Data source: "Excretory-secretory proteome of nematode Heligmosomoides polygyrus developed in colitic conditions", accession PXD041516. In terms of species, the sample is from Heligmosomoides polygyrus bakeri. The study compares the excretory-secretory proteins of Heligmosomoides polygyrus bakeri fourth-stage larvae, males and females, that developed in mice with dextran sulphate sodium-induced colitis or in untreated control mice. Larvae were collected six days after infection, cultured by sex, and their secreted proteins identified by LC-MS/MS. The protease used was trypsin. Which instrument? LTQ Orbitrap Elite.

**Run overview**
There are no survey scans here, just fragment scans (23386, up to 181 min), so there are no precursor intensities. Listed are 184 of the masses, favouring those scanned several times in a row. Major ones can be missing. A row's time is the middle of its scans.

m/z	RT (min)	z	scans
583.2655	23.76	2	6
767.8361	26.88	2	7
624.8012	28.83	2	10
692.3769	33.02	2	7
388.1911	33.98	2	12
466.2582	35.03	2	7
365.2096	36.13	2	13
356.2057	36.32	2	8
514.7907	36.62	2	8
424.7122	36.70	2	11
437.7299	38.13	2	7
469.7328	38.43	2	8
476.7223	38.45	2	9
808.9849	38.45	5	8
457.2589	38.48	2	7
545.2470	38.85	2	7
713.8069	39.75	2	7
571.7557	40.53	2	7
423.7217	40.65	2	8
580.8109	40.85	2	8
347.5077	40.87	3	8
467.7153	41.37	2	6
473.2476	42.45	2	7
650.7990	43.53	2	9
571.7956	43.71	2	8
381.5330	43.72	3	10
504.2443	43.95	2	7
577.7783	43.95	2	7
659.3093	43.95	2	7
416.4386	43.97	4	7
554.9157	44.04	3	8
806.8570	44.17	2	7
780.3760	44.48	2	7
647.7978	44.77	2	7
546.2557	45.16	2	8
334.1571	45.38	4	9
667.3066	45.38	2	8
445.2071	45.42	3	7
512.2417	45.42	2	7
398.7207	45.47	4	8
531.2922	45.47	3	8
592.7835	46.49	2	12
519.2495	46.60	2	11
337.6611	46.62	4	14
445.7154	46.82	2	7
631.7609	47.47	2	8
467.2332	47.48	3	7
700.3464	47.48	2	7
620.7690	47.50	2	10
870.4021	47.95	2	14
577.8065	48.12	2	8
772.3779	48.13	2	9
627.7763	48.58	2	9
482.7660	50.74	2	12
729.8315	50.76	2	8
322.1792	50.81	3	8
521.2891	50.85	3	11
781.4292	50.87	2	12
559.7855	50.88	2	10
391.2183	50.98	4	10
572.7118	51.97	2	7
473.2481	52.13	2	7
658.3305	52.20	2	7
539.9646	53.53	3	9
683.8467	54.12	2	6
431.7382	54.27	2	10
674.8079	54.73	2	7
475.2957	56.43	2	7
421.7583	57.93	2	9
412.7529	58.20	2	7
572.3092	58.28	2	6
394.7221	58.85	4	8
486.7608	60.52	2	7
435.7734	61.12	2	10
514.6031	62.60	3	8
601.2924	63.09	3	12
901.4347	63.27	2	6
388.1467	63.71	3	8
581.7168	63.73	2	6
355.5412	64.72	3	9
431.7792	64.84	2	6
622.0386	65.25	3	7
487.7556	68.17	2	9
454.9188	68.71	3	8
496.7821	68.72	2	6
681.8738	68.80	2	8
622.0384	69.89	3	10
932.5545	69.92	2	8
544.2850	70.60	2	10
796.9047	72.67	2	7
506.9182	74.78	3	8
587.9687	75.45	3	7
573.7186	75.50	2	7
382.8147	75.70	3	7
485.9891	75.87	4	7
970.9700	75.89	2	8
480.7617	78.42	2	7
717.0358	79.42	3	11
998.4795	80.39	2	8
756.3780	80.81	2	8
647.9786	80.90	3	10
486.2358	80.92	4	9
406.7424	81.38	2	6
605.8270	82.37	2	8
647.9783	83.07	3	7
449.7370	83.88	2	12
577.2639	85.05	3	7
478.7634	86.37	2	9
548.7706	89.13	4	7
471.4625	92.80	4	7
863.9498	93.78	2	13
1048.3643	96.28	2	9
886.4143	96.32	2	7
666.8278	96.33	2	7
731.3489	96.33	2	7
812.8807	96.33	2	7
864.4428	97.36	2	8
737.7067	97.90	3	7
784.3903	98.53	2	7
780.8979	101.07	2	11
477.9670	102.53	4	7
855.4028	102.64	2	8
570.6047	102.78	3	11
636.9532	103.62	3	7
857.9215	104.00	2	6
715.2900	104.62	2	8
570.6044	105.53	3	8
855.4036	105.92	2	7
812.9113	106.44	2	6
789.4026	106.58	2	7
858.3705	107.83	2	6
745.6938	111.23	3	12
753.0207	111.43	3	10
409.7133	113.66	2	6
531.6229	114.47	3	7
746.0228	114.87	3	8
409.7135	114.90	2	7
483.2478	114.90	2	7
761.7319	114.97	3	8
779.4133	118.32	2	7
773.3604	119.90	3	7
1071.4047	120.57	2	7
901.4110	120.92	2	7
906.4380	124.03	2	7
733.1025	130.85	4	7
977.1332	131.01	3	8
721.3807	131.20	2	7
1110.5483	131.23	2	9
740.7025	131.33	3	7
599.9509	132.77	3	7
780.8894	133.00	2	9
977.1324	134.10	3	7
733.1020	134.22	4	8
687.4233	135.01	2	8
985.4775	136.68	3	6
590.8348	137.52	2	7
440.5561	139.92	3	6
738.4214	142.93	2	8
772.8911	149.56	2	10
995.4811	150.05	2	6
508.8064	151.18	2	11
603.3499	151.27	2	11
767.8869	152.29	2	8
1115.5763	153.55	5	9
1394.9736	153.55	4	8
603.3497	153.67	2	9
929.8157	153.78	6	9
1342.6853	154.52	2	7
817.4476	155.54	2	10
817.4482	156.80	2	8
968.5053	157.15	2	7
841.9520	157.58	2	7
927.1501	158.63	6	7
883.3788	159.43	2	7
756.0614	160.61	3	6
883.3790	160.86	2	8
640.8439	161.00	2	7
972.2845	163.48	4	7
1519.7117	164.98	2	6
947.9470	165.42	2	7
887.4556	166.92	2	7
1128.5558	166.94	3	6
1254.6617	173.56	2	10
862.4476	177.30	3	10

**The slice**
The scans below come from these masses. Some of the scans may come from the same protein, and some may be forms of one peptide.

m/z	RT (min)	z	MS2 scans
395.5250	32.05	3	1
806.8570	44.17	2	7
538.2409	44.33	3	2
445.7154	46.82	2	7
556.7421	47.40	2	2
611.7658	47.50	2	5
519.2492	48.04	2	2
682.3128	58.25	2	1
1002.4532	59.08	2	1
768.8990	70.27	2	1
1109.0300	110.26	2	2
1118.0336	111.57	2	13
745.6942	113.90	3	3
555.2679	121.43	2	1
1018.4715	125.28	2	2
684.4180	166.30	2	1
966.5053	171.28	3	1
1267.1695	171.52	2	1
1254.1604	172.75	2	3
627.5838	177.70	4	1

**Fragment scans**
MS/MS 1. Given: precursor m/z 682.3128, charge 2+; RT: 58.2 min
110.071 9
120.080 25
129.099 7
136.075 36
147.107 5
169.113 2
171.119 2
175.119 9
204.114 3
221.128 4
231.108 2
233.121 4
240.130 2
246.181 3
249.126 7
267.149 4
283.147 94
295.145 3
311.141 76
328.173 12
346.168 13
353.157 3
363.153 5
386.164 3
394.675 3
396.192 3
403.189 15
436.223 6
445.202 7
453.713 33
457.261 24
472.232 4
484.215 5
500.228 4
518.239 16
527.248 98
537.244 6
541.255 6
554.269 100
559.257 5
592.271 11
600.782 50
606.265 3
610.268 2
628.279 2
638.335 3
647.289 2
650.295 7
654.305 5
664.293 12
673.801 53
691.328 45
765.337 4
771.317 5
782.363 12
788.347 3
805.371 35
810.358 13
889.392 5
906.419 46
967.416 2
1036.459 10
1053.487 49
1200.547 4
Marked peaks: imm H (110.071), imm F (120.080), imm Y (136.075), y1 (175.119), int(FT-CO) (221.128), int(FT) (249.126), int(FF-CO) (267.149), a2 (283.147), int(FF) (295.145), b2 (311.141), y5^2 (346.168), int(TNH) (353.157), y6-NH3^2 (394.675), int(FFT) (396.192), y6^2 (403.189), y7-NH3^2 (445.202), y7^2 (453.713), int(FTNH) (500.228), y8-H2O^2 (518.239), y8^2 (527.248), y4-NH3 (537.244), y4 (554.269), b4 (559.257), y9-NH3^2 (592.271), y9^2 (600.782), p-NH3^2 (673.801), y5 (691.328), a6 (782.363), y6-NH3 (788.347), y6 (805.371), b6 (810.358), y7-NH3 (889.392), y7 (906.419), y8-NH3 (1036.459), y8 (1053.487), y9 (1200.547)
Likeliest peptide: YFFTNHP(+15.99)EHR [70%]; or YFFTNHPEH(+15.99)R [15%]

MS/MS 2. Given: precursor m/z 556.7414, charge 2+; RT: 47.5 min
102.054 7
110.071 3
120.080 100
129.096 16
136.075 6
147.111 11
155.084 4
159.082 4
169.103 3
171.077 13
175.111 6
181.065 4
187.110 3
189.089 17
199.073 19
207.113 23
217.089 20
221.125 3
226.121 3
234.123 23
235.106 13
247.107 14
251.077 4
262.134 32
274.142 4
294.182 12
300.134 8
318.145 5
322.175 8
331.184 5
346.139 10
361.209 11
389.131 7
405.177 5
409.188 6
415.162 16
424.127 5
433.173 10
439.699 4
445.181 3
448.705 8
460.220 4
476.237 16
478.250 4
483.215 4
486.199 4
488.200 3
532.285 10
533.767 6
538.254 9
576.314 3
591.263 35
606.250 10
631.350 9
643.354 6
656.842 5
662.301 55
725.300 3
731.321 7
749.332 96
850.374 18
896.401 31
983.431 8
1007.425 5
Marked peaks: a1 (102.054), imm F (120.080), y1 (147.111), a2 (189.089), b2-H2O (199.073), b3-H2O (346.139), y3 (361.209), int(SADD) (389.131), b4-H2O (433.173), y8-H2O^2 (439.699), y8^2 (448.705), y4 (476.237), y9-H2O^2 (483.215), y5 (591.263), y6 (662.301), y7-H2O (731.321), y7 (749.332), y8 (896.401), y9 (983.431)
Likeliest peptide: ESFSADDVDK [99%]

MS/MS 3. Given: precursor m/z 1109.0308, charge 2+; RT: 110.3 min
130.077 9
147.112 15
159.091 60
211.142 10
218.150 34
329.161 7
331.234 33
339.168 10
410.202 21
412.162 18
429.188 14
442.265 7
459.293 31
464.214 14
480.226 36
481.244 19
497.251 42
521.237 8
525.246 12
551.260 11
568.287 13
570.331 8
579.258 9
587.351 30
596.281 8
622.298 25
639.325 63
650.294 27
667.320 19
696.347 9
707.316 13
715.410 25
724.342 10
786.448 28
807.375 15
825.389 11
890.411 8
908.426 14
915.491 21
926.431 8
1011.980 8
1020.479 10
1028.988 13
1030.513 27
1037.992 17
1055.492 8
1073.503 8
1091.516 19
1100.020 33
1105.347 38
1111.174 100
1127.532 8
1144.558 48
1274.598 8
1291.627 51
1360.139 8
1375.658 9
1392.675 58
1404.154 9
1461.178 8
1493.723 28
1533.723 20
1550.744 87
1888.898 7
Marked peaks: y1 (147.112), imm W (159.091), y2 (218.150), b3 (329.161), y3 (331.234), int(D(-18.01)QL) (339.168), int(WD(-18.01)Q) (412.162), y4-NH3 (442.265), y4 (459.293), int(TTFN) (464.214), int(WD(-18.01)QL) (525.246), y5 (587.351), a6 (639.325), b6-NH3 (650.294), b6 (667.320), a7 (696.347), b7-NH3 (707.316), y6 (715.410), b7 (724.342), y7 (786.448), b8-H2O (807.375), b8 (825.389), b9-H2O (908.426), y8 (915.491), b9 (926.431), y18-H2O^2 (1028.988), y9 (1030.513), y18^2 (1037.992), b10-H2O (1055.492), b10 (1073.503), p-H2O^2 (1100.020), y10-NH3 (1127.532), y10 (1144.558), y11-NH3 (1274.598), y11 (1291.627), y12-NH3 (1375.658), y12 (1392.675), y13 (1493.723), y14-NH3 (1533.723), y14 (1550.744), y17 (1888.898)
Likeliest peptide: AAWD(-18.01)QLGTTFNDEAQQQLAK [85%]

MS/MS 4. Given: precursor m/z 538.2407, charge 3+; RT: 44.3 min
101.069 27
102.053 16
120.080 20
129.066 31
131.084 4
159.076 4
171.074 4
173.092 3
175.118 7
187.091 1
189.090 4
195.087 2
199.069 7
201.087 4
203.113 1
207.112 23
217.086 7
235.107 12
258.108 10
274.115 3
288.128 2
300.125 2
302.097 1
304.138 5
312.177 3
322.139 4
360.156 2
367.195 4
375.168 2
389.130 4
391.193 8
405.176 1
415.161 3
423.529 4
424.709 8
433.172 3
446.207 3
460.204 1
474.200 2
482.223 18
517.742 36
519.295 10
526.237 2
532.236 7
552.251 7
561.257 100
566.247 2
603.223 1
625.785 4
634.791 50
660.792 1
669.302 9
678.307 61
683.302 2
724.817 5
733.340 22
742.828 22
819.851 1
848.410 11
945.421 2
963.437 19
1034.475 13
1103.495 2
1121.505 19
Marked peaks: a2 (101.069), imm E (102.053), imm F (120.080), b2 (129.066), int(SA) (159.076), int(AE-CO) (173.092), y1 (175.118), int(AE) (201.087), int(SF-CO) (207.112), int(SF) (235.107), b3 (258.108), int(ADD) (302.097), int(SFS) (322.139), y6^2 (367.195), int(SADD) (389.130), y3 (391.193), y7^2 (424.709), int(DKSE) (460.204), b5-H2O (474.200), y8^2 (482.223), y9^2 (517.742), p-H2O^3 (532.236), y10-H2O^2 (552.251), y10^2 (561.257), y11-H2O^2 (625.785), y11^2 (634.791), y12-H2O^2 (669.302), y12^2 (678.307), y13^2 (742.828), y7 (848.410), y8-H2O (945.421), y8 (963.437), y9 (1034.475), y10-H2O (1103.495), y10 (1121.505)
Likeliest peptide: GAESFSADDVDKSER [99%]

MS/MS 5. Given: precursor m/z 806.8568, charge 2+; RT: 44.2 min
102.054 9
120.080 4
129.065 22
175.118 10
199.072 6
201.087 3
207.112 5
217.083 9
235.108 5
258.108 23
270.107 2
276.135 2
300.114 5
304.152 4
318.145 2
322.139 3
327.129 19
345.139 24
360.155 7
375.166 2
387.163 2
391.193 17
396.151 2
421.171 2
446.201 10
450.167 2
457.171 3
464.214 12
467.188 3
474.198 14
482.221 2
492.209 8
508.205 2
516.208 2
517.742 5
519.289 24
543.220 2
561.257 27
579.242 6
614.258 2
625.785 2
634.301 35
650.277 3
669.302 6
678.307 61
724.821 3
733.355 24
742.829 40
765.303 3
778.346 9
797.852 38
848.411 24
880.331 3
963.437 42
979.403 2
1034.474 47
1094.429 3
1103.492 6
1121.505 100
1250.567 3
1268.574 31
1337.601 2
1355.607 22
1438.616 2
Same neutral mass as scan 4, in a different charge state and at about the same time. Recurring here: that scan's y8, y8^2, y9, y9^2, y10, y10^2, y12^2 and y13^2.
Marked peaks: imm E (102.054), imm F (120.080), b2 (129.065), y1 (175.118), int(ES-H2O) (199.072), int(AE) (201.087), int(SF-CO) (207.112), int(ES) (217.083), int(SF) (235.108), b3 (258.108), int(SFS) (322.139), b4-H2O (327.129), b4 (345.139), y3 (391.193), int(FSAD) (421.171), a5 (464.214), b5-H2O (474.198), y8^2 (482.221), b5 (492.209), y9^2 (517.742), y4 (519.289), y10^2 (561.257), b6 (579.242), y11-H2O^2 (625.785), b7 (650.277), y12-H2O^2 (669.302), y12^2 (678.307), y13^2 (742.829), b8 (765.303), y14^2 (778.346), p-H2O^2 (797.852), y7 (848.411), b9 (880.331), y8 (963.437), b10 (979.403), y9 (1034.474), b11 (1094.429), y10-H2O (1103.492), y10 (1121.505), y11-H2O (1250.567), y11 (1268.574), y12-H2O (1337.601), y12 (1355.607)
Likeliest peptide: GAESFSADDVDKSER [99%]

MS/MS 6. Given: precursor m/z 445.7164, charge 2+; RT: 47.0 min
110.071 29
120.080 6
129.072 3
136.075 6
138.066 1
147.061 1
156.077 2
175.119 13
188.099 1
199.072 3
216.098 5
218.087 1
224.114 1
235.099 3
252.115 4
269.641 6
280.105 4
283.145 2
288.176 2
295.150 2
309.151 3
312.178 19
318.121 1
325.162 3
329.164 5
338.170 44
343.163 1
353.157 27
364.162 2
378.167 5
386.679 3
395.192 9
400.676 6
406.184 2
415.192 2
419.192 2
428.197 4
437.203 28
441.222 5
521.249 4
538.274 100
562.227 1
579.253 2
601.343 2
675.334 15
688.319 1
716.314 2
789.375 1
Marked peaks: imm H (110.071), y1 (175.119), b2-NH3 (199.072), b2 (216.098), y4^2 (269.641), y2-NH3 (295.150), y2 (312.178), a3 (325.162), y5-H2O^2 (329.164), y5^2 (338.170), b3 (353.157), int(HPE) (364.162), y6-NH3^2 (386.679), y6^2 (395.192), p-NH3^2 (437.203), y3 (441.222), y4-NH3 (521.249), y4 (538.274), b5-NH3 (562.227), b5 (579.253), y5 (675.334), a6 (688.319), b6 (716.314), y6 (789.375)
Likeliest peptide: TNHPEHR [99%]

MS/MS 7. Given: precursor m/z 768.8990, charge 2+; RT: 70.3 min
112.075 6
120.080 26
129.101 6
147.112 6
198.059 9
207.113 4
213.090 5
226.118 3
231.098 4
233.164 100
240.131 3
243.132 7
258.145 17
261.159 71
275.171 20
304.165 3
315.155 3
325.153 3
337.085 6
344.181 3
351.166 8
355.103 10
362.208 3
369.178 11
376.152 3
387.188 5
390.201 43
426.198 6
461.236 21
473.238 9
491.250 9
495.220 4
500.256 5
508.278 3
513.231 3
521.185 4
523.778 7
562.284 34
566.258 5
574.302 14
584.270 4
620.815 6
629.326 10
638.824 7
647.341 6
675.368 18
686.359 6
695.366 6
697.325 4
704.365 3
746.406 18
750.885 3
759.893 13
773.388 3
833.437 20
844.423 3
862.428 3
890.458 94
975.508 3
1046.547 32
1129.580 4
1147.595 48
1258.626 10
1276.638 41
Marked peaks: imm F (120.080), y1-H2O (129.101), y1 (147.112), int(ET) (231.098), a2 (233.164), int(LE) (243.132), y2-NH3 (258.145), b2 (261.159), y2 (275.171), int(LET) (344.181), a3 (362.208), int(ETK(+27.99)-H2O) (369.178), int(ETK(+27.99)) (387.188), b3 (390.201), y4 (461.236), b4-H2O (473.238), b4 (491.250), y10^2 (523.778), y5 (562.284), b11^2 (574.302), b5-H2O (629.326), y12^2 (638.824), b5 (647.341), y6 (675.368), y13^2 (695.366), b6 (704.365), y7 (746.406), p-H2O^2 (759.893), b7-H2O (773.388), y8 (833.437), b8-H2O (844.423), b8 (862.428), y9 (890.458), b9 (975.508), y10 (1046.547), b11-H2O (1129.580), b11 (1147.595), y12-H2O (1258.626), y12 (1276.638)
Likeliest peptide: FLETK(+27.99)GSALTADQK [90%]

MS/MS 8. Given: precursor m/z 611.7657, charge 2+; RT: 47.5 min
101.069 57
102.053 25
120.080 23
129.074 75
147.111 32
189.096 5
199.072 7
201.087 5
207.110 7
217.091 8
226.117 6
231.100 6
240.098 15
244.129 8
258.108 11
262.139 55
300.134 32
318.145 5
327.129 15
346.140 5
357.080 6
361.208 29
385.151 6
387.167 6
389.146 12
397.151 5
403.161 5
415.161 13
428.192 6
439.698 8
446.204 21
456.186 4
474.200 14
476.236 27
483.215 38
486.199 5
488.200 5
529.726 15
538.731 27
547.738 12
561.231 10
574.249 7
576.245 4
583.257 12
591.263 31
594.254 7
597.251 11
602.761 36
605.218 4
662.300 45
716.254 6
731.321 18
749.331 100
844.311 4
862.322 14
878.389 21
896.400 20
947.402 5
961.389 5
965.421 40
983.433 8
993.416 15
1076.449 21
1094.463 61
Against scan 2, this peptide measures about 110.05 Da heavier. Recurring here: scan 2's y1, y3, y4, y5, y6, y7 and y8.
Marked peaks: a2 (101.069), imm F (120.080), y1 (147.111), int(ES(-18.01)) (199.072), int(AE) (201.087), b3-H2O (240.098), y2-H2O (244.129), b3 (258.108), y2 (262.139), b4 (327.129), int(ES(-18.01)F) (346.140), y3 (361.208), y8-H2O^2 (439.698), a5 (446.204), b5-H2O (456.186), b5 (474.200), y4 (476.236), y9^2 (483.215), y10-H2O^2 (538.731), y10^2 (547.738), b6 (561.231), y11-H2O^2 (574.249), y11^2 (583.257), y5 (591.263), p-H2O^2 (602.761), y6 (662.300), y7-H2O (731.321), y7 (749.331), b9-H2O (844.311), b9 (862.322), y8-H2O (878.389), y8 (896.400), y9-H2O (947.402), b10 (961.389), y9 (965.421), y10-H2O (1076.449), y10 (1094.463)
Likeliest peptide: GAES(-18.01)FSADDVDK [75%]; or GAESFS(-18.01)ADDVDK [5%]

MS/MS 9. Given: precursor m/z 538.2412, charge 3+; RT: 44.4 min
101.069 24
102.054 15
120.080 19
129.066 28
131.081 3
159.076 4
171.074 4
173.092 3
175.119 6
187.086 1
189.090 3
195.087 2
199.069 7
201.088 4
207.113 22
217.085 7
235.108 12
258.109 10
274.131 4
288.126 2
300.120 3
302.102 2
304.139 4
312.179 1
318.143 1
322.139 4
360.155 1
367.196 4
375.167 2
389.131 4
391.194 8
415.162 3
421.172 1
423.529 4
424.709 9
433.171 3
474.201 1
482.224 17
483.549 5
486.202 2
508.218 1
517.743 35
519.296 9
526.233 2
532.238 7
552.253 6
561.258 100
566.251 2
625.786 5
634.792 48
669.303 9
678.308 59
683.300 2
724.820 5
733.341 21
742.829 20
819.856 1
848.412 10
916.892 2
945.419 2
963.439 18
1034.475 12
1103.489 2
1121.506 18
Same precursor as scan 4 and at about the same time. Recurring here: scan 4's y8^2, y9, y9^2, y10, y10^2, y11^2, y12^2 and y13^2.
Marked peaks: a2 (101.069), imm E (102.054), imm F (120.080), b2 (129.066), int(SA-CO) (131.081), int(SA) (159.076), int(AE-CO) (173.092), y1 (175.119), int(AE) (201.088), int(SF-CO) (207.113), int(SF) (235.108), b3 (258.109), int(SFS) (322.139), y6^2 (367.196), int(SADD) (389.131), y3 (391.194), int(FSAD) (421.172), y7^2 (424.709), b5-H2O (474.201), y8^2 (482.224), y9^2 (517.743), p-H2O^3 (532.238), y10-H2O^2 (552.253), y10^2 (561.258), y11-H2O^2 (625.786), y11^2 (634.792), y12-H2O^2 (669.303), y12^2 (678.308), y13^2 (742.829), y7 (848.412), y8 (963.439), y9 (1034.475), y10-H2O (1103.489), y10 (1121.506)
Likeliest peptide: GAESFSADDVDKSER [99%]

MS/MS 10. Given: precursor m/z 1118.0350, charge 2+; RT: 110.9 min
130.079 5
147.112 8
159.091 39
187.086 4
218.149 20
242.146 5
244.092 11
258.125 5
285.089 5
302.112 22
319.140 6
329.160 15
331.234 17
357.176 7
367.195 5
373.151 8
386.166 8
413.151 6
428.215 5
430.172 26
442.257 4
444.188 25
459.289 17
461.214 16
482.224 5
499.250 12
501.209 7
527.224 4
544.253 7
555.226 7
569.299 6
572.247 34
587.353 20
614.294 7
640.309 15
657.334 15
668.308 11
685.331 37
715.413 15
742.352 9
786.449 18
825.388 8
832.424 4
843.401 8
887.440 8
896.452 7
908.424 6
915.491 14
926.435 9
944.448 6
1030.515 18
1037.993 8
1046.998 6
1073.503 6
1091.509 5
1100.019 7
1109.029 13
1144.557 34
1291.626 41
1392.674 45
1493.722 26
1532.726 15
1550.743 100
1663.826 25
Against scan 3, the neutral mass is about 18.01 Da heavier. Recurring here: that scan's y7, y8, y9, y10, y11, y12, y13 and y14. Moved by the same mass: that scan's b6 to 685.331, b7 to 742.352, b8 to 843.401, b9 to 944.448, b10 to 1091.509.
Marked peaks: y1 (147.112), imm W (159.091), y2 (218.149), int(DQ) (244.092), int(AW) (258.125), int(WD) (302.112), b3 (329.160), y3 (331.234), int(DQL) (357.176), int(AWD) (373.151), int(WDQ) (430.172), b4 (444.188), y4 (459.289), int(AWDQ) (501.209), a5 (544.253), b5 (572.247), y5 (587.353), a6 (657.334), b6-NH3 (668.308), b6 (685.331), y6 (715.413), b7 (742.352), y7 (786.449), b8-H2O (825.388), y15^2 (832.424), b8 (843.401), y16-H2O^2 (887.440), y16^2 (896.452), y8 (915.491), b9-H2O (926.435), b9 (944.448), y9 (1030.515), y18-H2O^2 (1037.993), y18^2 (1046.998), b10-H2O (1073.503), b10 (1091.509), p-H2O^2 (1109.029), y10 (1144.557), y11 (1291.626), y12 (1392.674), y13 (1493.722), y14-H2O (1532.726), y14 (1550.743), y15 (1663.826)
Likeliest peptide: AAWDQLGTTFNDEAQQQLAK [99%]

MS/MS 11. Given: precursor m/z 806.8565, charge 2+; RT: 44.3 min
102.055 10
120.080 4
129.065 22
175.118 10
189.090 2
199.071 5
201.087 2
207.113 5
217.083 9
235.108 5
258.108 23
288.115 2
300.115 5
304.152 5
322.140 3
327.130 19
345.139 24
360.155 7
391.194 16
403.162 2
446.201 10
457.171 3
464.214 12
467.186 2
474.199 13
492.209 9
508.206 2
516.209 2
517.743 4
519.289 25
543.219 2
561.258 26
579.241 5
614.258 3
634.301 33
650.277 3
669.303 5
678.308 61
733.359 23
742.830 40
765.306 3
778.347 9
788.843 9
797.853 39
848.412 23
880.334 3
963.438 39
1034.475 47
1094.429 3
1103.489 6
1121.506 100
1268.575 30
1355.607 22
The same precursor as scan 5 and at about the same time. Recurring here: that scan's y9^2, y10, y10^2, y11, y12, y12^2, y13^2 and y14^2.
Marked peaks: imm E (102.055), imm F (120.080), b2 (129.065), y1 (175.118), int(ES-H2O) (199.071), int(AE) (201.087), int(SF-CO) (207.113), int(ES) (217.083), int(SF) (235.108), b3 (258.108), int(SFS) (322.140), b4-H2O (327.130), b4 (345.139), y3 (391.194), a5 (464.214), b5-H2O (474.199), b5 (492.209), y9^2 (517.743), y4 (519.289), y10^2 (561.258), b6 (579.241), b7 (650.277), y12-H2O^2 (669.303), y12^2 (678.308), y13^2 (742.830), b8 (765.306), y14^2 (778.347), p-H2O^2 (797.853), y7 (848.412), b9 (880.334), y8 (963.438), y9 (1034.475), b11 (1094.429), y10-H2O (1103.489), y10 (1121.506), y11 (1268.575), y12 (1355.607)
Likeliest peptide: GAESFSADDVDKSER [99%]

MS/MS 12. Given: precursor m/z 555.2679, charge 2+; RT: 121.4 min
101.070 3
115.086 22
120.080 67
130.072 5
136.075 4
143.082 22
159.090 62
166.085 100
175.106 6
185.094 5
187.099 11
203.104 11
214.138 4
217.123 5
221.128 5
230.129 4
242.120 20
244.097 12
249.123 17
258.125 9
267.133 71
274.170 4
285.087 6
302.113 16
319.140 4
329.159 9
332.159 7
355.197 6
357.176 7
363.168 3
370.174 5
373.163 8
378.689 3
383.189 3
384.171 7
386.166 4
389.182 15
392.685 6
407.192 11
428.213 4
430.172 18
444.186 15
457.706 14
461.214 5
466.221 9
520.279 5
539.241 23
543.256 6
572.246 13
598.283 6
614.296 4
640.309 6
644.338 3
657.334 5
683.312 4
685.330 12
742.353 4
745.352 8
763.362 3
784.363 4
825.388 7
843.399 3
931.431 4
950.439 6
Against scan 10, the neutral mass is about 1125.53 Da lighter. The peaks in common include scan 10's b3, b4, b5, b6, b7 and b8. Shifted by that mass: that scan's y12 to 267.133 (y2 here).
Marked peaks: imm Q (101.070), a2 (115.086), imm F (120.080), b2 (143.082), imm W (159.090), y1 (166.085), int(TT-CO) (175.106), int(TT-H2O) (185.094), int(TT) (203.104), int(AW-CO) (230.129), y2-H2O (249.123), int(AW) (258.125), y2 (267.133), int(WD) (302.113), b3 (329.159), int(DQL) (357.176), y4-H2O (407.192), int(WDQ) (430.172), b4 (444.186), y5-H2O (520.279), int(WDQL) (543.256), b5 (572.246), a6 (657.334), b6 (685.330), b7 (742.353), y7-H2O (763.362), b8-H2O (825.388), b8 (843.399)
Likeliest peptide: AAWDQLGTTF [99%]

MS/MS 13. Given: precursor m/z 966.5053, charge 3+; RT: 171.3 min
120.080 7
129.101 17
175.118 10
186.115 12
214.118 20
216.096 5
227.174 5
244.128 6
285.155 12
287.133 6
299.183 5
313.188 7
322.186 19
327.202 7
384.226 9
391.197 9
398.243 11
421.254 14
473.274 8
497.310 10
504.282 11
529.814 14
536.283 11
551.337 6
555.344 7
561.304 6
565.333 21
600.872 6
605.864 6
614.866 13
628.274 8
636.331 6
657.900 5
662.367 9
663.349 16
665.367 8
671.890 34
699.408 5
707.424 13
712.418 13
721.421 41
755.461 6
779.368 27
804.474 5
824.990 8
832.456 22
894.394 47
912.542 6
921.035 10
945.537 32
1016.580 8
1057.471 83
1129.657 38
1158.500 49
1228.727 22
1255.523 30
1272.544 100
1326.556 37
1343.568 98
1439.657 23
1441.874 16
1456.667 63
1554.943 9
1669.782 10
Marked peaks: imm F (120.080), y1 (175.118), int(VN) (214.118), int(NT) (216.096), int(LL) (227.174), b4-NH3^2 (244.128), int(AVN) (285.155), int(ANT) (287.133), int(VNV) (313.188), y2 (322.186), int(NVL) (327.202), int(AVNV) (384.226), b3 (391.197), y3 (421.254), b9^2 (473.274), b4 (504.282), b10^2 (529.814), y4 (536.283), b5 (561.304), b11^2 (565.333), b12-H2O^2 (605.864), b12^2 (614.866), b13^2 (671.890), b14-H2O^2 (712.418), b14^2 (721.421), y6 (779.368), b16-H2O^2 (804.474), b8 (832.456), y7 (894.394), b18^2 (921.035), b9 (945.537), b11 (1129.657), y9 (1158.500), b12 (1228.727), y10-NH3 (1255.523), y10 (1272.544), y11-NH3 (1326.556), y11 (1343.568), y12-NH3 (1439.657), y12 (1456.667), y14 (1669.782)
Likeliest peptide: FDKLGTGLLLAVNVLANTYDNEDVFR [99%]

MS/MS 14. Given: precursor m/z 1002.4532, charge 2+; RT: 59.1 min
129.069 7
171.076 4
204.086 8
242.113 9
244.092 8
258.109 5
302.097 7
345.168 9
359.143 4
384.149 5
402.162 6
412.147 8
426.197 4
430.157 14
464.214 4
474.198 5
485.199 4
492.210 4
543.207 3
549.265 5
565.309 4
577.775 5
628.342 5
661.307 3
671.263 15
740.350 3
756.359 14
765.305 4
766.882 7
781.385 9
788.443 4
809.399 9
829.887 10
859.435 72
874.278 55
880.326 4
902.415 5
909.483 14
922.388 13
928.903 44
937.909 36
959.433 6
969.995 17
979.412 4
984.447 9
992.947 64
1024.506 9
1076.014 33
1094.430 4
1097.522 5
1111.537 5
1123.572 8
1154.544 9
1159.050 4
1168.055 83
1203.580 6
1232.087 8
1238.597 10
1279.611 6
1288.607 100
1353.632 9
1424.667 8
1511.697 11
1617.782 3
Marked peaks: b3 (258.109), int(ADD) (302.097), a5 (464.214), b5-H2O (474.198), b5 (492.210), y4 (565.309), y13^2 (756.359), b8 (765.305), y6 (781.385), y14^2 (829.887), b9 (880.326), y7 (909.483), b17^2 (928.903), b10 (979.412), p-H2O^2 (992.947), y8 (1024.506), b11 (1094.430), y9 (1123.572), y10 (1238.597), y11 (1353.632), y12 (1424.667), y13 (1511.697)
Likeliest peptide: GAESFSADDVDKSERFDK as its M+1 isotope [99%]

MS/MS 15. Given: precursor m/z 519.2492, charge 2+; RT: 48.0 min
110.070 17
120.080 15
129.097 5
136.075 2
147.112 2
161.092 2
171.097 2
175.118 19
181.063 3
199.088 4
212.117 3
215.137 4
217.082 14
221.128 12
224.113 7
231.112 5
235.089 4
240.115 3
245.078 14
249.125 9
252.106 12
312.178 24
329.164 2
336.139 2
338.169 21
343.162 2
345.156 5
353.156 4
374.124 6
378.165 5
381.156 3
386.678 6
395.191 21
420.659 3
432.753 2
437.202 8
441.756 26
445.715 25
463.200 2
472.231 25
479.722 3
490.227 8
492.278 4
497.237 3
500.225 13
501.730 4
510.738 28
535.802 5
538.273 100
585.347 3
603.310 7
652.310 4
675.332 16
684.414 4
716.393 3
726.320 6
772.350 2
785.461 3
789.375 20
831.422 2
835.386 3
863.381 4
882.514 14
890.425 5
Relative to scan 6, this peptide measures about 147.07 Da heavier. Recurring here: that scan's y1, y2, y4, y5, y5^2, y6 and y6^2. Moved by the same mass: that scan's b3 to 500.225 (b4 here), b5 to 726.320 (b6 here), b6 to 863.381 (b7 here).
Marked peaks: imm H (110.070), imm F (120.080), y1 (175.118), a2 (221.128), b2-H2O (231.112), b2 (249.125), y2 (312.178), y5-H2O^2 (329.164), y5^2 (338.169), b3-H2O (345.156), int(TNH) (353.156), y6-NH3^2 (386.678), y6^2 (395.191), y7-NH3^2 (437.202), y7^2 (445.715), a4 (472.231), b4 (500.225), p-NH3^2 (510.738), y4 (538.273), y5 (675.332), b6 (726.320), y6-NH3 (772.350), y6 (789.375), a7 (835.386), b7 (863.381), y7 (890.425)
Likeliest peptide: FTNHPEHR [99%]

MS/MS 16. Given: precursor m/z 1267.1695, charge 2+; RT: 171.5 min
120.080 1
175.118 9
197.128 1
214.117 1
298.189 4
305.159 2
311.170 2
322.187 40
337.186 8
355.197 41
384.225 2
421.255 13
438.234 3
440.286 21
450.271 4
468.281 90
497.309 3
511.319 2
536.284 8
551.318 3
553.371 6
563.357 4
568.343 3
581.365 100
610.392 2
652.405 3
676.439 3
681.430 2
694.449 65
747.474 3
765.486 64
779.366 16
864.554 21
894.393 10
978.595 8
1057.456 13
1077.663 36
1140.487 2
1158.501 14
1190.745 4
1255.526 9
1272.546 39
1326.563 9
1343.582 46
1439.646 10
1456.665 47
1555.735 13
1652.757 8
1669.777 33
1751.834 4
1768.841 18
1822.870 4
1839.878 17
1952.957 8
Compared with scan 13, this peptide measures about 364.17 Da lighter. Shared peaks include scan 13's y4, y6, y7, y9, y10, y11, y12 and y14. Moved by the same mass: scan 13's b5 to 197.128 (b2 here), b8 to 468.281 (b5 here), b9 to 581.365 (b6 here), b11 to 765.486 (b8 here), b12 to 864.554 (b9 here).
Marked peaks: imm F (120.080), y1 (175.118), b2 (197.128), int(VN) (214.117), y2-NH3 (305.159), y2 (322.187), b4-H2O (337.186), b4 (355.197), int(AVNV) (384.225), y3 (421.255), a5 (440.286), b5-H2O (450.271), b5 (468.281), y4 (536.284), a6 (553.371), b6-H2O (563.357), b6 (581.365), b7-H2O (676.439), b7 (694.449), b8-H2O (747.474), b8 (765.486), y6 (779.366), b9 (864.554), y7 (894.393), b10 (978.595), y8 (1057.456), b11 (1077.663), y9-H2O (1140.487), y9 (1158.501), b12 (1190.745), y10-NH3 (1255.526), y10 (1272.546), y11-NH3 (1326.563), y11 (1343.582), y12-NH3 (1439.646), y12 (1456.665), y13 (1555.735), y14-NH3 (1652.757), y14 (1669.777), y15-NH3 (1751.834), y15 (1768.841), y16-NH3 (1822.870), y16 (1839.878), y17 (1952.957)
Likeliest peptide: (+26.02)-LGTGLLLAVNVLANTYDNEDVFR [90%]

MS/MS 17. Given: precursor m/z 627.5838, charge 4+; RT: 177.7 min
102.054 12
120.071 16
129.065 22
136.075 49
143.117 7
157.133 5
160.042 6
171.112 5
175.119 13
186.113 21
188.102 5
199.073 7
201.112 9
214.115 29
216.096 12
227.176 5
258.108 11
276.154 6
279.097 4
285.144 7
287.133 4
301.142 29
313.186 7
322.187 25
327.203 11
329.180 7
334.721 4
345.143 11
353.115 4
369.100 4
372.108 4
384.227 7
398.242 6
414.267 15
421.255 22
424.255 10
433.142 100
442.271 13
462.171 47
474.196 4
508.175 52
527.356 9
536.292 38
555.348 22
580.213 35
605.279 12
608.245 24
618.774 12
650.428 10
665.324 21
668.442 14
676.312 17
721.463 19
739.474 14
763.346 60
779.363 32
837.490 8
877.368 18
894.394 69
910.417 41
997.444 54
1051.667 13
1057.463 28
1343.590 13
Against scan 16, this peptide measures about 26.02 Da lighter. Shared peaks include scan 16's y1, y2, y3, y4, y6, y7, y8 and y11. Shifted by that mass: that scan's b2 to 171.112, b4 to 329.180, b5 to 442.271, b6 to 555.348, b7 to 668.442.
Marked peaks: imm E (102.054), imm Y (136.075), a2 (143.117), b2 (171.112), y1 (175.119), int(GTG) (216.096), int(ANT) (287.133), int(VNV) (313.186), y2 (322.187), int(NVL) (327.203), b4 (329.180), int(AVNV) (384.227), int(LAVN) (398.242), y3 (421.255), b5-H2O (424.255), b5 (442.271), a6 (527.356), y4 (536.292), b6 (555.348), b7-H2O (650.428), y5 (665.324), b7 (668.442), b8-H2O (721.463), b8 (739.474), y6 (779.363), y7-NH3 (877.368), y7 (894.394), b11 (1051.667), y8 (1057.463), y11 (1343.590)
Likeliest peptide: LGTGLLLAVNVLANTYDNEDVFR [99%]

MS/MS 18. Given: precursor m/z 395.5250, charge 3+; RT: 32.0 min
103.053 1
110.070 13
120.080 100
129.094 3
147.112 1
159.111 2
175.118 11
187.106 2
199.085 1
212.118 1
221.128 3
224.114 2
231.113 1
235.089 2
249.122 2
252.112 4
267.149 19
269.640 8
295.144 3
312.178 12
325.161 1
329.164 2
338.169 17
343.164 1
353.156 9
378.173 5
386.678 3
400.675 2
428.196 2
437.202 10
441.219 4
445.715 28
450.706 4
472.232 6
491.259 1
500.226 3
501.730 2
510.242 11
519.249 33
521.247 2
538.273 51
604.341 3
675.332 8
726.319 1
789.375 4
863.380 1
Compared with scan 15, the neutral mass is about 147.07 Da heavier. Recurring here: that scan's y1, y2, y4, y5, y5^2, y6 and y7^2.
Marked peaks: imm H (110.070), imm F (120.080), y1 (175.118), int(FT-CO) (221.128), int(FT-H2O) (231.113), int(FT) (249.122), a2 (267.149), y4^2 (269.640), b2 (295.144), y2 (312.178), y5-H2O^2 (329.164), y5^2 (338.169), int(TNH) (353.156), y6-NH3^2 (386.678), b7-H2O^2 (428.196), b7^2 (437.202), y3 (441.219), y7^2 (445.715), int(FTNH) (500.226), y8^2 (519.249), y4-NH3 (521.247), y4 (538.273), y5 (675.332), y6 (789.375)
Likeliest peptide: FFTNHPEHR [99%]

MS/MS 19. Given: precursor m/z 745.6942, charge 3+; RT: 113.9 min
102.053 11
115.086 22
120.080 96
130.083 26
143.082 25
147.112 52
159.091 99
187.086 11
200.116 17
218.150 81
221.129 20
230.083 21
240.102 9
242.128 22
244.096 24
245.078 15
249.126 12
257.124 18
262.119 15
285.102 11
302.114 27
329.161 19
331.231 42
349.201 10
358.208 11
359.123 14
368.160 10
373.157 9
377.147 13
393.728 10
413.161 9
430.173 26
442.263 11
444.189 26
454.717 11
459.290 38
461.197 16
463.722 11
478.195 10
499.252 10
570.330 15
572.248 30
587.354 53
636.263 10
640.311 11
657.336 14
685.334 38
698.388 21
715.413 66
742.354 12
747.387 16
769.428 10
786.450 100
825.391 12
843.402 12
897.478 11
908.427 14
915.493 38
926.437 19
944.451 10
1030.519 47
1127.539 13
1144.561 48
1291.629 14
The same neutral mass as scan 10, in a different charge state, but 3 min later. Recurring here: that scan's y4, y5, y6, y7, y8, y9, y10 and y11.
Marked peaks: a2 (115.086), imm F (120.080), b2 (143.082), y1 (147.112), imm W (159.091), y2 (218.150), int(TF-CO) (221.129), int(DE) (245.078), int(TF) (249.126), int(QQ) (257.124), int(FN) (262.119), int(WD) (302.114), b3 (329.161), y3 (331.231), y6^2 (358.208), int(NDE) (359.123), int(FND) (377.147), y7^2 (393.728), int(WDQ) (430.173), y4-NH3 (442.263), b4 (444.189), y4 (459.290), int(TFND) (478.195), y5-NH3 (570.330), b5 (572.248), y5 (587.354), a6 (657.336), b6 (685.334), y6-NH3 (698.388), y6 (715.413), b7 (742.354), y7-NH3 (769.428), y7 (786.450), b8-H2O (825.391), b8 (843.402), y8-H2O (897.478), y8 (915.493), b9-H2O (926.437), b9 (944.451), y9 (1030.519), y10-NH3 (1127.539), y10 (1144.561), y11 (1291.629)
Likeliest peptide: AAWDQLGTTFNDEAQQQLAK [99%]

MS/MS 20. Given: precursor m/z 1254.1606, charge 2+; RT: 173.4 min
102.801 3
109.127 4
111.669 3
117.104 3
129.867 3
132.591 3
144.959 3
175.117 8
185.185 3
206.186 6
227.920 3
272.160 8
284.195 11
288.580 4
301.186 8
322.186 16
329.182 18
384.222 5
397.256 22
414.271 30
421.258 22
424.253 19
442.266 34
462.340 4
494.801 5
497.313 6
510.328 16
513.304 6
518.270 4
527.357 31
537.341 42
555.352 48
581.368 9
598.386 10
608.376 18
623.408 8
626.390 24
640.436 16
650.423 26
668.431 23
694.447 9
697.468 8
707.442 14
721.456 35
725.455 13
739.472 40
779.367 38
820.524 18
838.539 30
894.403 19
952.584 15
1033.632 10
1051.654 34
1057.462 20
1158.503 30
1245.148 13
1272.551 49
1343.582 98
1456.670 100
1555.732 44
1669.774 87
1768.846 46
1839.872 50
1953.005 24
Same neutral mass as scan 17, in a different charge state, but 4 min earlier. Shared peaks include scan 17's b11, y1, y2, y3, y6, y7, y8 and y11.
Marked peaks: y1 (175.117), b3 (272.160), int(GLL) (284.195), a4 (301.186), y2 (322.186), b4 (329.182), int(AVNV) (384.222), a5 (414.271), y3 (421.258), b5-H2O (424.253), b5 (442.266), y4-H2O (518.270), a6 (527.357), b6-H2O (537.341), b6 (555.352), a7 (640.436), b7-H2O (650.423), b7 (668.431), b8-H2O (721.456), b8 (739.472), y6 (779.367), b9-H2O (820.524), b9 (838.539), y7 (894.403), b10 (952.584), b11-H2O (1033.632), b11 (1051.654), y8 (1057.462), y9 (1158.503), p-H2O^2 (1245.148), y10 (1272.551), y11 (1343.582), y12 (1456.670), y13 (1555.732), y14 (1669.774), y15 (1768.846), y16 (1839.872), y17 (1953.005)
Likeliest peptide: LGTGLLLAVNVLANTYDNEDVFR [99%]

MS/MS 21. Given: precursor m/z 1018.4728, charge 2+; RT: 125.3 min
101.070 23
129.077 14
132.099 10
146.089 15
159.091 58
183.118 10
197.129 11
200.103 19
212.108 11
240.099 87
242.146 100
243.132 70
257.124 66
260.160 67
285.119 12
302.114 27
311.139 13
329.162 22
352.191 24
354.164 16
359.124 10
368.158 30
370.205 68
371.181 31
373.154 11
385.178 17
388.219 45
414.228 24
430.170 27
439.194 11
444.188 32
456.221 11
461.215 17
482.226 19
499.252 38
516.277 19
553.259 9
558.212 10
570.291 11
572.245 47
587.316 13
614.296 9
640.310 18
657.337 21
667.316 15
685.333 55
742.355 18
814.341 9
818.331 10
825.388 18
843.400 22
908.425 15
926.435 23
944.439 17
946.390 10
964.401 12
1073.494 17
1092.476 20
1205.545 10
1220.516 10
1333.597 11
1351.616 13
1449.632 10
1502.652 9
Against scan 10, the neutral mass is about 199.12 Da lighter. Shared peaks include scan 10's b3, b4, b5, b6, b7, b8 and b9. Moved by the same mass: that scan's y4 to 260.160 (y2 here), y5 to 388.219 (y3 here), y6 to 516.277 (y4 here), y7 to 587.316 (y5 here), y14 to 1351.616 (y12 here).
Marked peaks: imm Q (101.070), imm W (159.091), int(AQ) (200.103), y2-NH3 (243.132), int(QQ) (257.124), y2 (260.160), int(WD) (302.114), b3 (329.162), y3 (388.219), int(WDQ) (430.170), b4 (444.188), int(AQQQ) (456.221), y4-NH3 (499.252), y4 (516.277), y5-NH3 (570.291), b5 (572.245), y5 (587.316), a6 (657.337), b6-H2O (667.316), b6 (685.333), b7 (742.355), b8-H2O (825.388), b8 (843.400), b9-H2O (926.435), b9 (944.439), b10-H2O (1073.494), b11 (1205.545), y12-H2O (1333.597), y12 (1351.616), b13 (1449.632), b14-H2O (1502.652)
Likeliest peptide: AAWDQLGTTFNDEAQQQL [99%]

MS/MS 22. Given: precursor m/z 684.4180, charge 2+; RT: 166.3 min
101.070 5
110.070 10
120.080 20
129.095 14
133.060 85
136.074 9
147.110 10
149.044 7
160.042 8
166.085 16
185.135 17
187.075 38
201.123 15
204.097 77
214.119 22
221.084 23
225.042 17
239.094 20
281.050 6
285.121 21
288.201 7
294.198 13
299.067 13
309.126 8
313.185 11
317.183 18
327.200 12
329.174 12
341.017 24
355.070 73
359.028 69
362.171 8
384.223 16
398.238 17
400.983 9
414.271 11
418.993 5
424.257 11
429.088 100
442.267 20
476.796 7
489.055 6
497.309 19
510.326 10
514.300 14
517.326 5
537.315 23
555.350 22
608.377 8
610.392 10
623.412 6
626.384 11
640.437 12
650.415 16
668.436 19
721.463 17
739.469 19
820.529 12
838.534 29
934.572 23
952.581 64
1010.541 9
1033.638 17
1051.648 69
Compared with scan 17, this peptide measures about 1139.48 Da lighter. Recurring here: that scan's b5, b6, b7, b8 and b11.
Marked peaks: y1 (133.060), y2-NH3 (187.075), y2 (204.097), int(VN) (214.119), int(VNV) (313.185), y3 (317.183), int(NVL) (327.200), int(AVNV) (384.223), y4-H2O (398.238), a5 (414.271), b5-H2O (424.257), b5 (442.267), b6 (555.350), a7 (640.437), b7-H2O (650.415), b7 (668.436), b8-H2O (721.463), b8 (739.469), b9-H2O (820.529), b9 (838.534), b10-H2O (934.572), b10 (952.581), b11-H2O (1033.638), b11 (1051.648)
Likeliest peptide: LGTGLLLAVNVLAN [99%]

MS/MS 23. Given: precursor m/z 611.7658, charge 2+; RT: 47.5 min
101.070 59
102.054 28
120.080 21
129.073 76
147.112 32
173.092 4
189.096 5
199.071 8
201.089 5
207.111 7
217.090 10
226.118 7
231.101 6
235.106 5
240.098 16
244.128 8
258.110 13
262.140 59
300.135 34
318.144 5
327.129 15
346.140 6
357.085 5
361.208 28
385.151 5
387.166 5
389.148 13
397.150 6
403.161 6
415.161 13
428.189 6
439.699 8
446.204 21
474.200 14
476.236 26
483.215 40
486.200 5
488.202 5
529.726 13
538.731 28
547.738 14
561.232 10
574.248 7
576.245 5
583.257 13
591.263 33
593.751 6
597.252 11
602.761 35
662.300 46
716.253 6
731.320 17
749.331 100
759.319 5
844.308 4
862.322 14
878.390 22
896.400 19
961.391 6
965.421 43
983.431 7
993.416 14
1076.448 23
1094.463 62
Against scan 2, this peptide measures about 110.05 Da heavier. The peaks in common include that scan's y1, y3, y4, y5, y6, y7 and y8.
Marked peaks: a2 (101.070), imm E (102.054), imm F (120.080), y1 (147.112), int(AE-CO) (173.092), int(ES(-18.01)) (199.071), int(AE) (201.089), int(FS-CO) (207.111), int(FS) (235.106), b3-H2O (240.098), y2-H2O (244.128), b3 (258.110), y2 (262.140), b4 (327.129), int(ES(-18.01)F) (346.140), y3 (361.208), y8-H2O^2 (439.699), a5 (446.204), b5 (474.200), y4 (476.236), y9^2 (483.215), y10-H2O^2 (538.731), y10^2 (547.738), b6 (561.232), y11-H2O^2 (574.248), y11^2 (583.257), y5 (591.263), p-H2O^2 (602.761), y6 (662.300), y7-H2O (731.320), y7 (749.331), b9-H2O (844.308), b9 (862.322), y8-H2O (878.390), y8 (896.400), b10 (961.391), y9 (965.421), y10-H2O (1076.448), y10 (1094.463)
Likeliest peptide: GAES(-18.01)FSADDVDK [50%]; or GAESFS(-18.01)ADDVDK [30%]

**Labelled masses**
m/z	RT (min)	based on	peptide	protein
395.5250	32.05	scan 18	FFTNHPEHR	GLOBIN domain-containing protein (A0A183G0G6)
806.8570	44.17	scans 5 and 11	GAESFSADDVDKSER	GLOBIN domain-containing protein (A0A183G0G6)
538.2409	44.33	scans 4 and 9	GAESFSADDVDKSER	GLOBIN domain-containing protein (A0A183G0G6)
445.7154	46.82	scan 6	TNHPEHR	GLOBIN domain-containing protein (A0A183G0G6)
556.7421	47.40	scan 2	ESFSADDVDK	GLOBIN domain-containing protein (A0A183G0G6)
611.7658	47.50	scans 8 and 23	GAES(-18.01)FSADDVDK (site uncertain)	GLOBIN domain-containing protein (A0A183G0G6)
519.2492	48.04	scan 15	FTNHPEHR	GLOBIN domain-containing protein (A0A183G0G6)
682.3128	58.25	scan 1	YFFTNHP(+15.99)EHR (site uncertain)	GLOBIN domain-containing protein (A0A183G0G6)
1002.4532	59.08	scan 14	GAESFSADDVDKSERFDK as its M+1 isotope	GLOBIN domain-containing protein (A0A183G0G6)
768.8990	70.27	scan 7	FLETK(+27.99)GSALTADQK	GLOBIN domain-containing protein (A0A183G0G6)
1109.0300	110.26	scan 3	AAWD(-18.01)QLGTTFNDEAQQQLAK	GLOBIN domain-containing protein (A0A183G0G6)
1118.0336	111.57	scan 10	AAWDQLGTTFNDEAQQQLAK	GLOBIN domain-containing protein (A0A183G0G6)
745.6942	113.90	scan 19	AAWDQLGTTFNDEAQQQLAK	GLOBIN domain-containing protein (A0A183G0G6)
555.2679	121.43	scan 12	AAWDQLGTTF	GLOBIN domain-containing protein (A0A183G0G6)
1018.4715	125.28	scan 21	AAWDQLGTTFNDEAQQQL	GLOBIN domain-containing protein (A0A183G0G6)
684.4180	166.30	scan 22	LGTGLLLAVNVLAN	GLOBIN domain-containing protein (A0A183G0G6)
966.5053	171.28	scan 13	FDKLGTGLLLAVNVLANTYDNEDVFR	GLOBIN domain-containing protein (A0A183G0G6)
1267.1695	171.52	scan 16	(+26.02)-LGTGLLLAVNVLANTYDNEDVFR	GLOBIN domain-containing protein (A0A183G0G6)
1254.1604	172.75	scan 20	LGTGLLLAVNVLANTYDNEDVFR	GLOBIN domain-containing protein (A0A183G0G6)
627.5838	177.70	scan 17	LGTGLLLAVNVLANTYDNEDVFR	GLOBIN domain-containing protein (A0A183G0G6)

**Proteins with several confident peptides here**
- Scans 1, 2, 3, 4, 5, 6, 7, 8, 9, 10, 11, 12, 13, 14, 15, 16, 17, 18, 19, 20, 21, 22 and 23: 15 peptides of GLOBIN domain-containing protein (HPBE_LOCUS14590, A0A183G0G6). These scans cover residues 53-62, 67-107 and 137-170 of its 176 residues.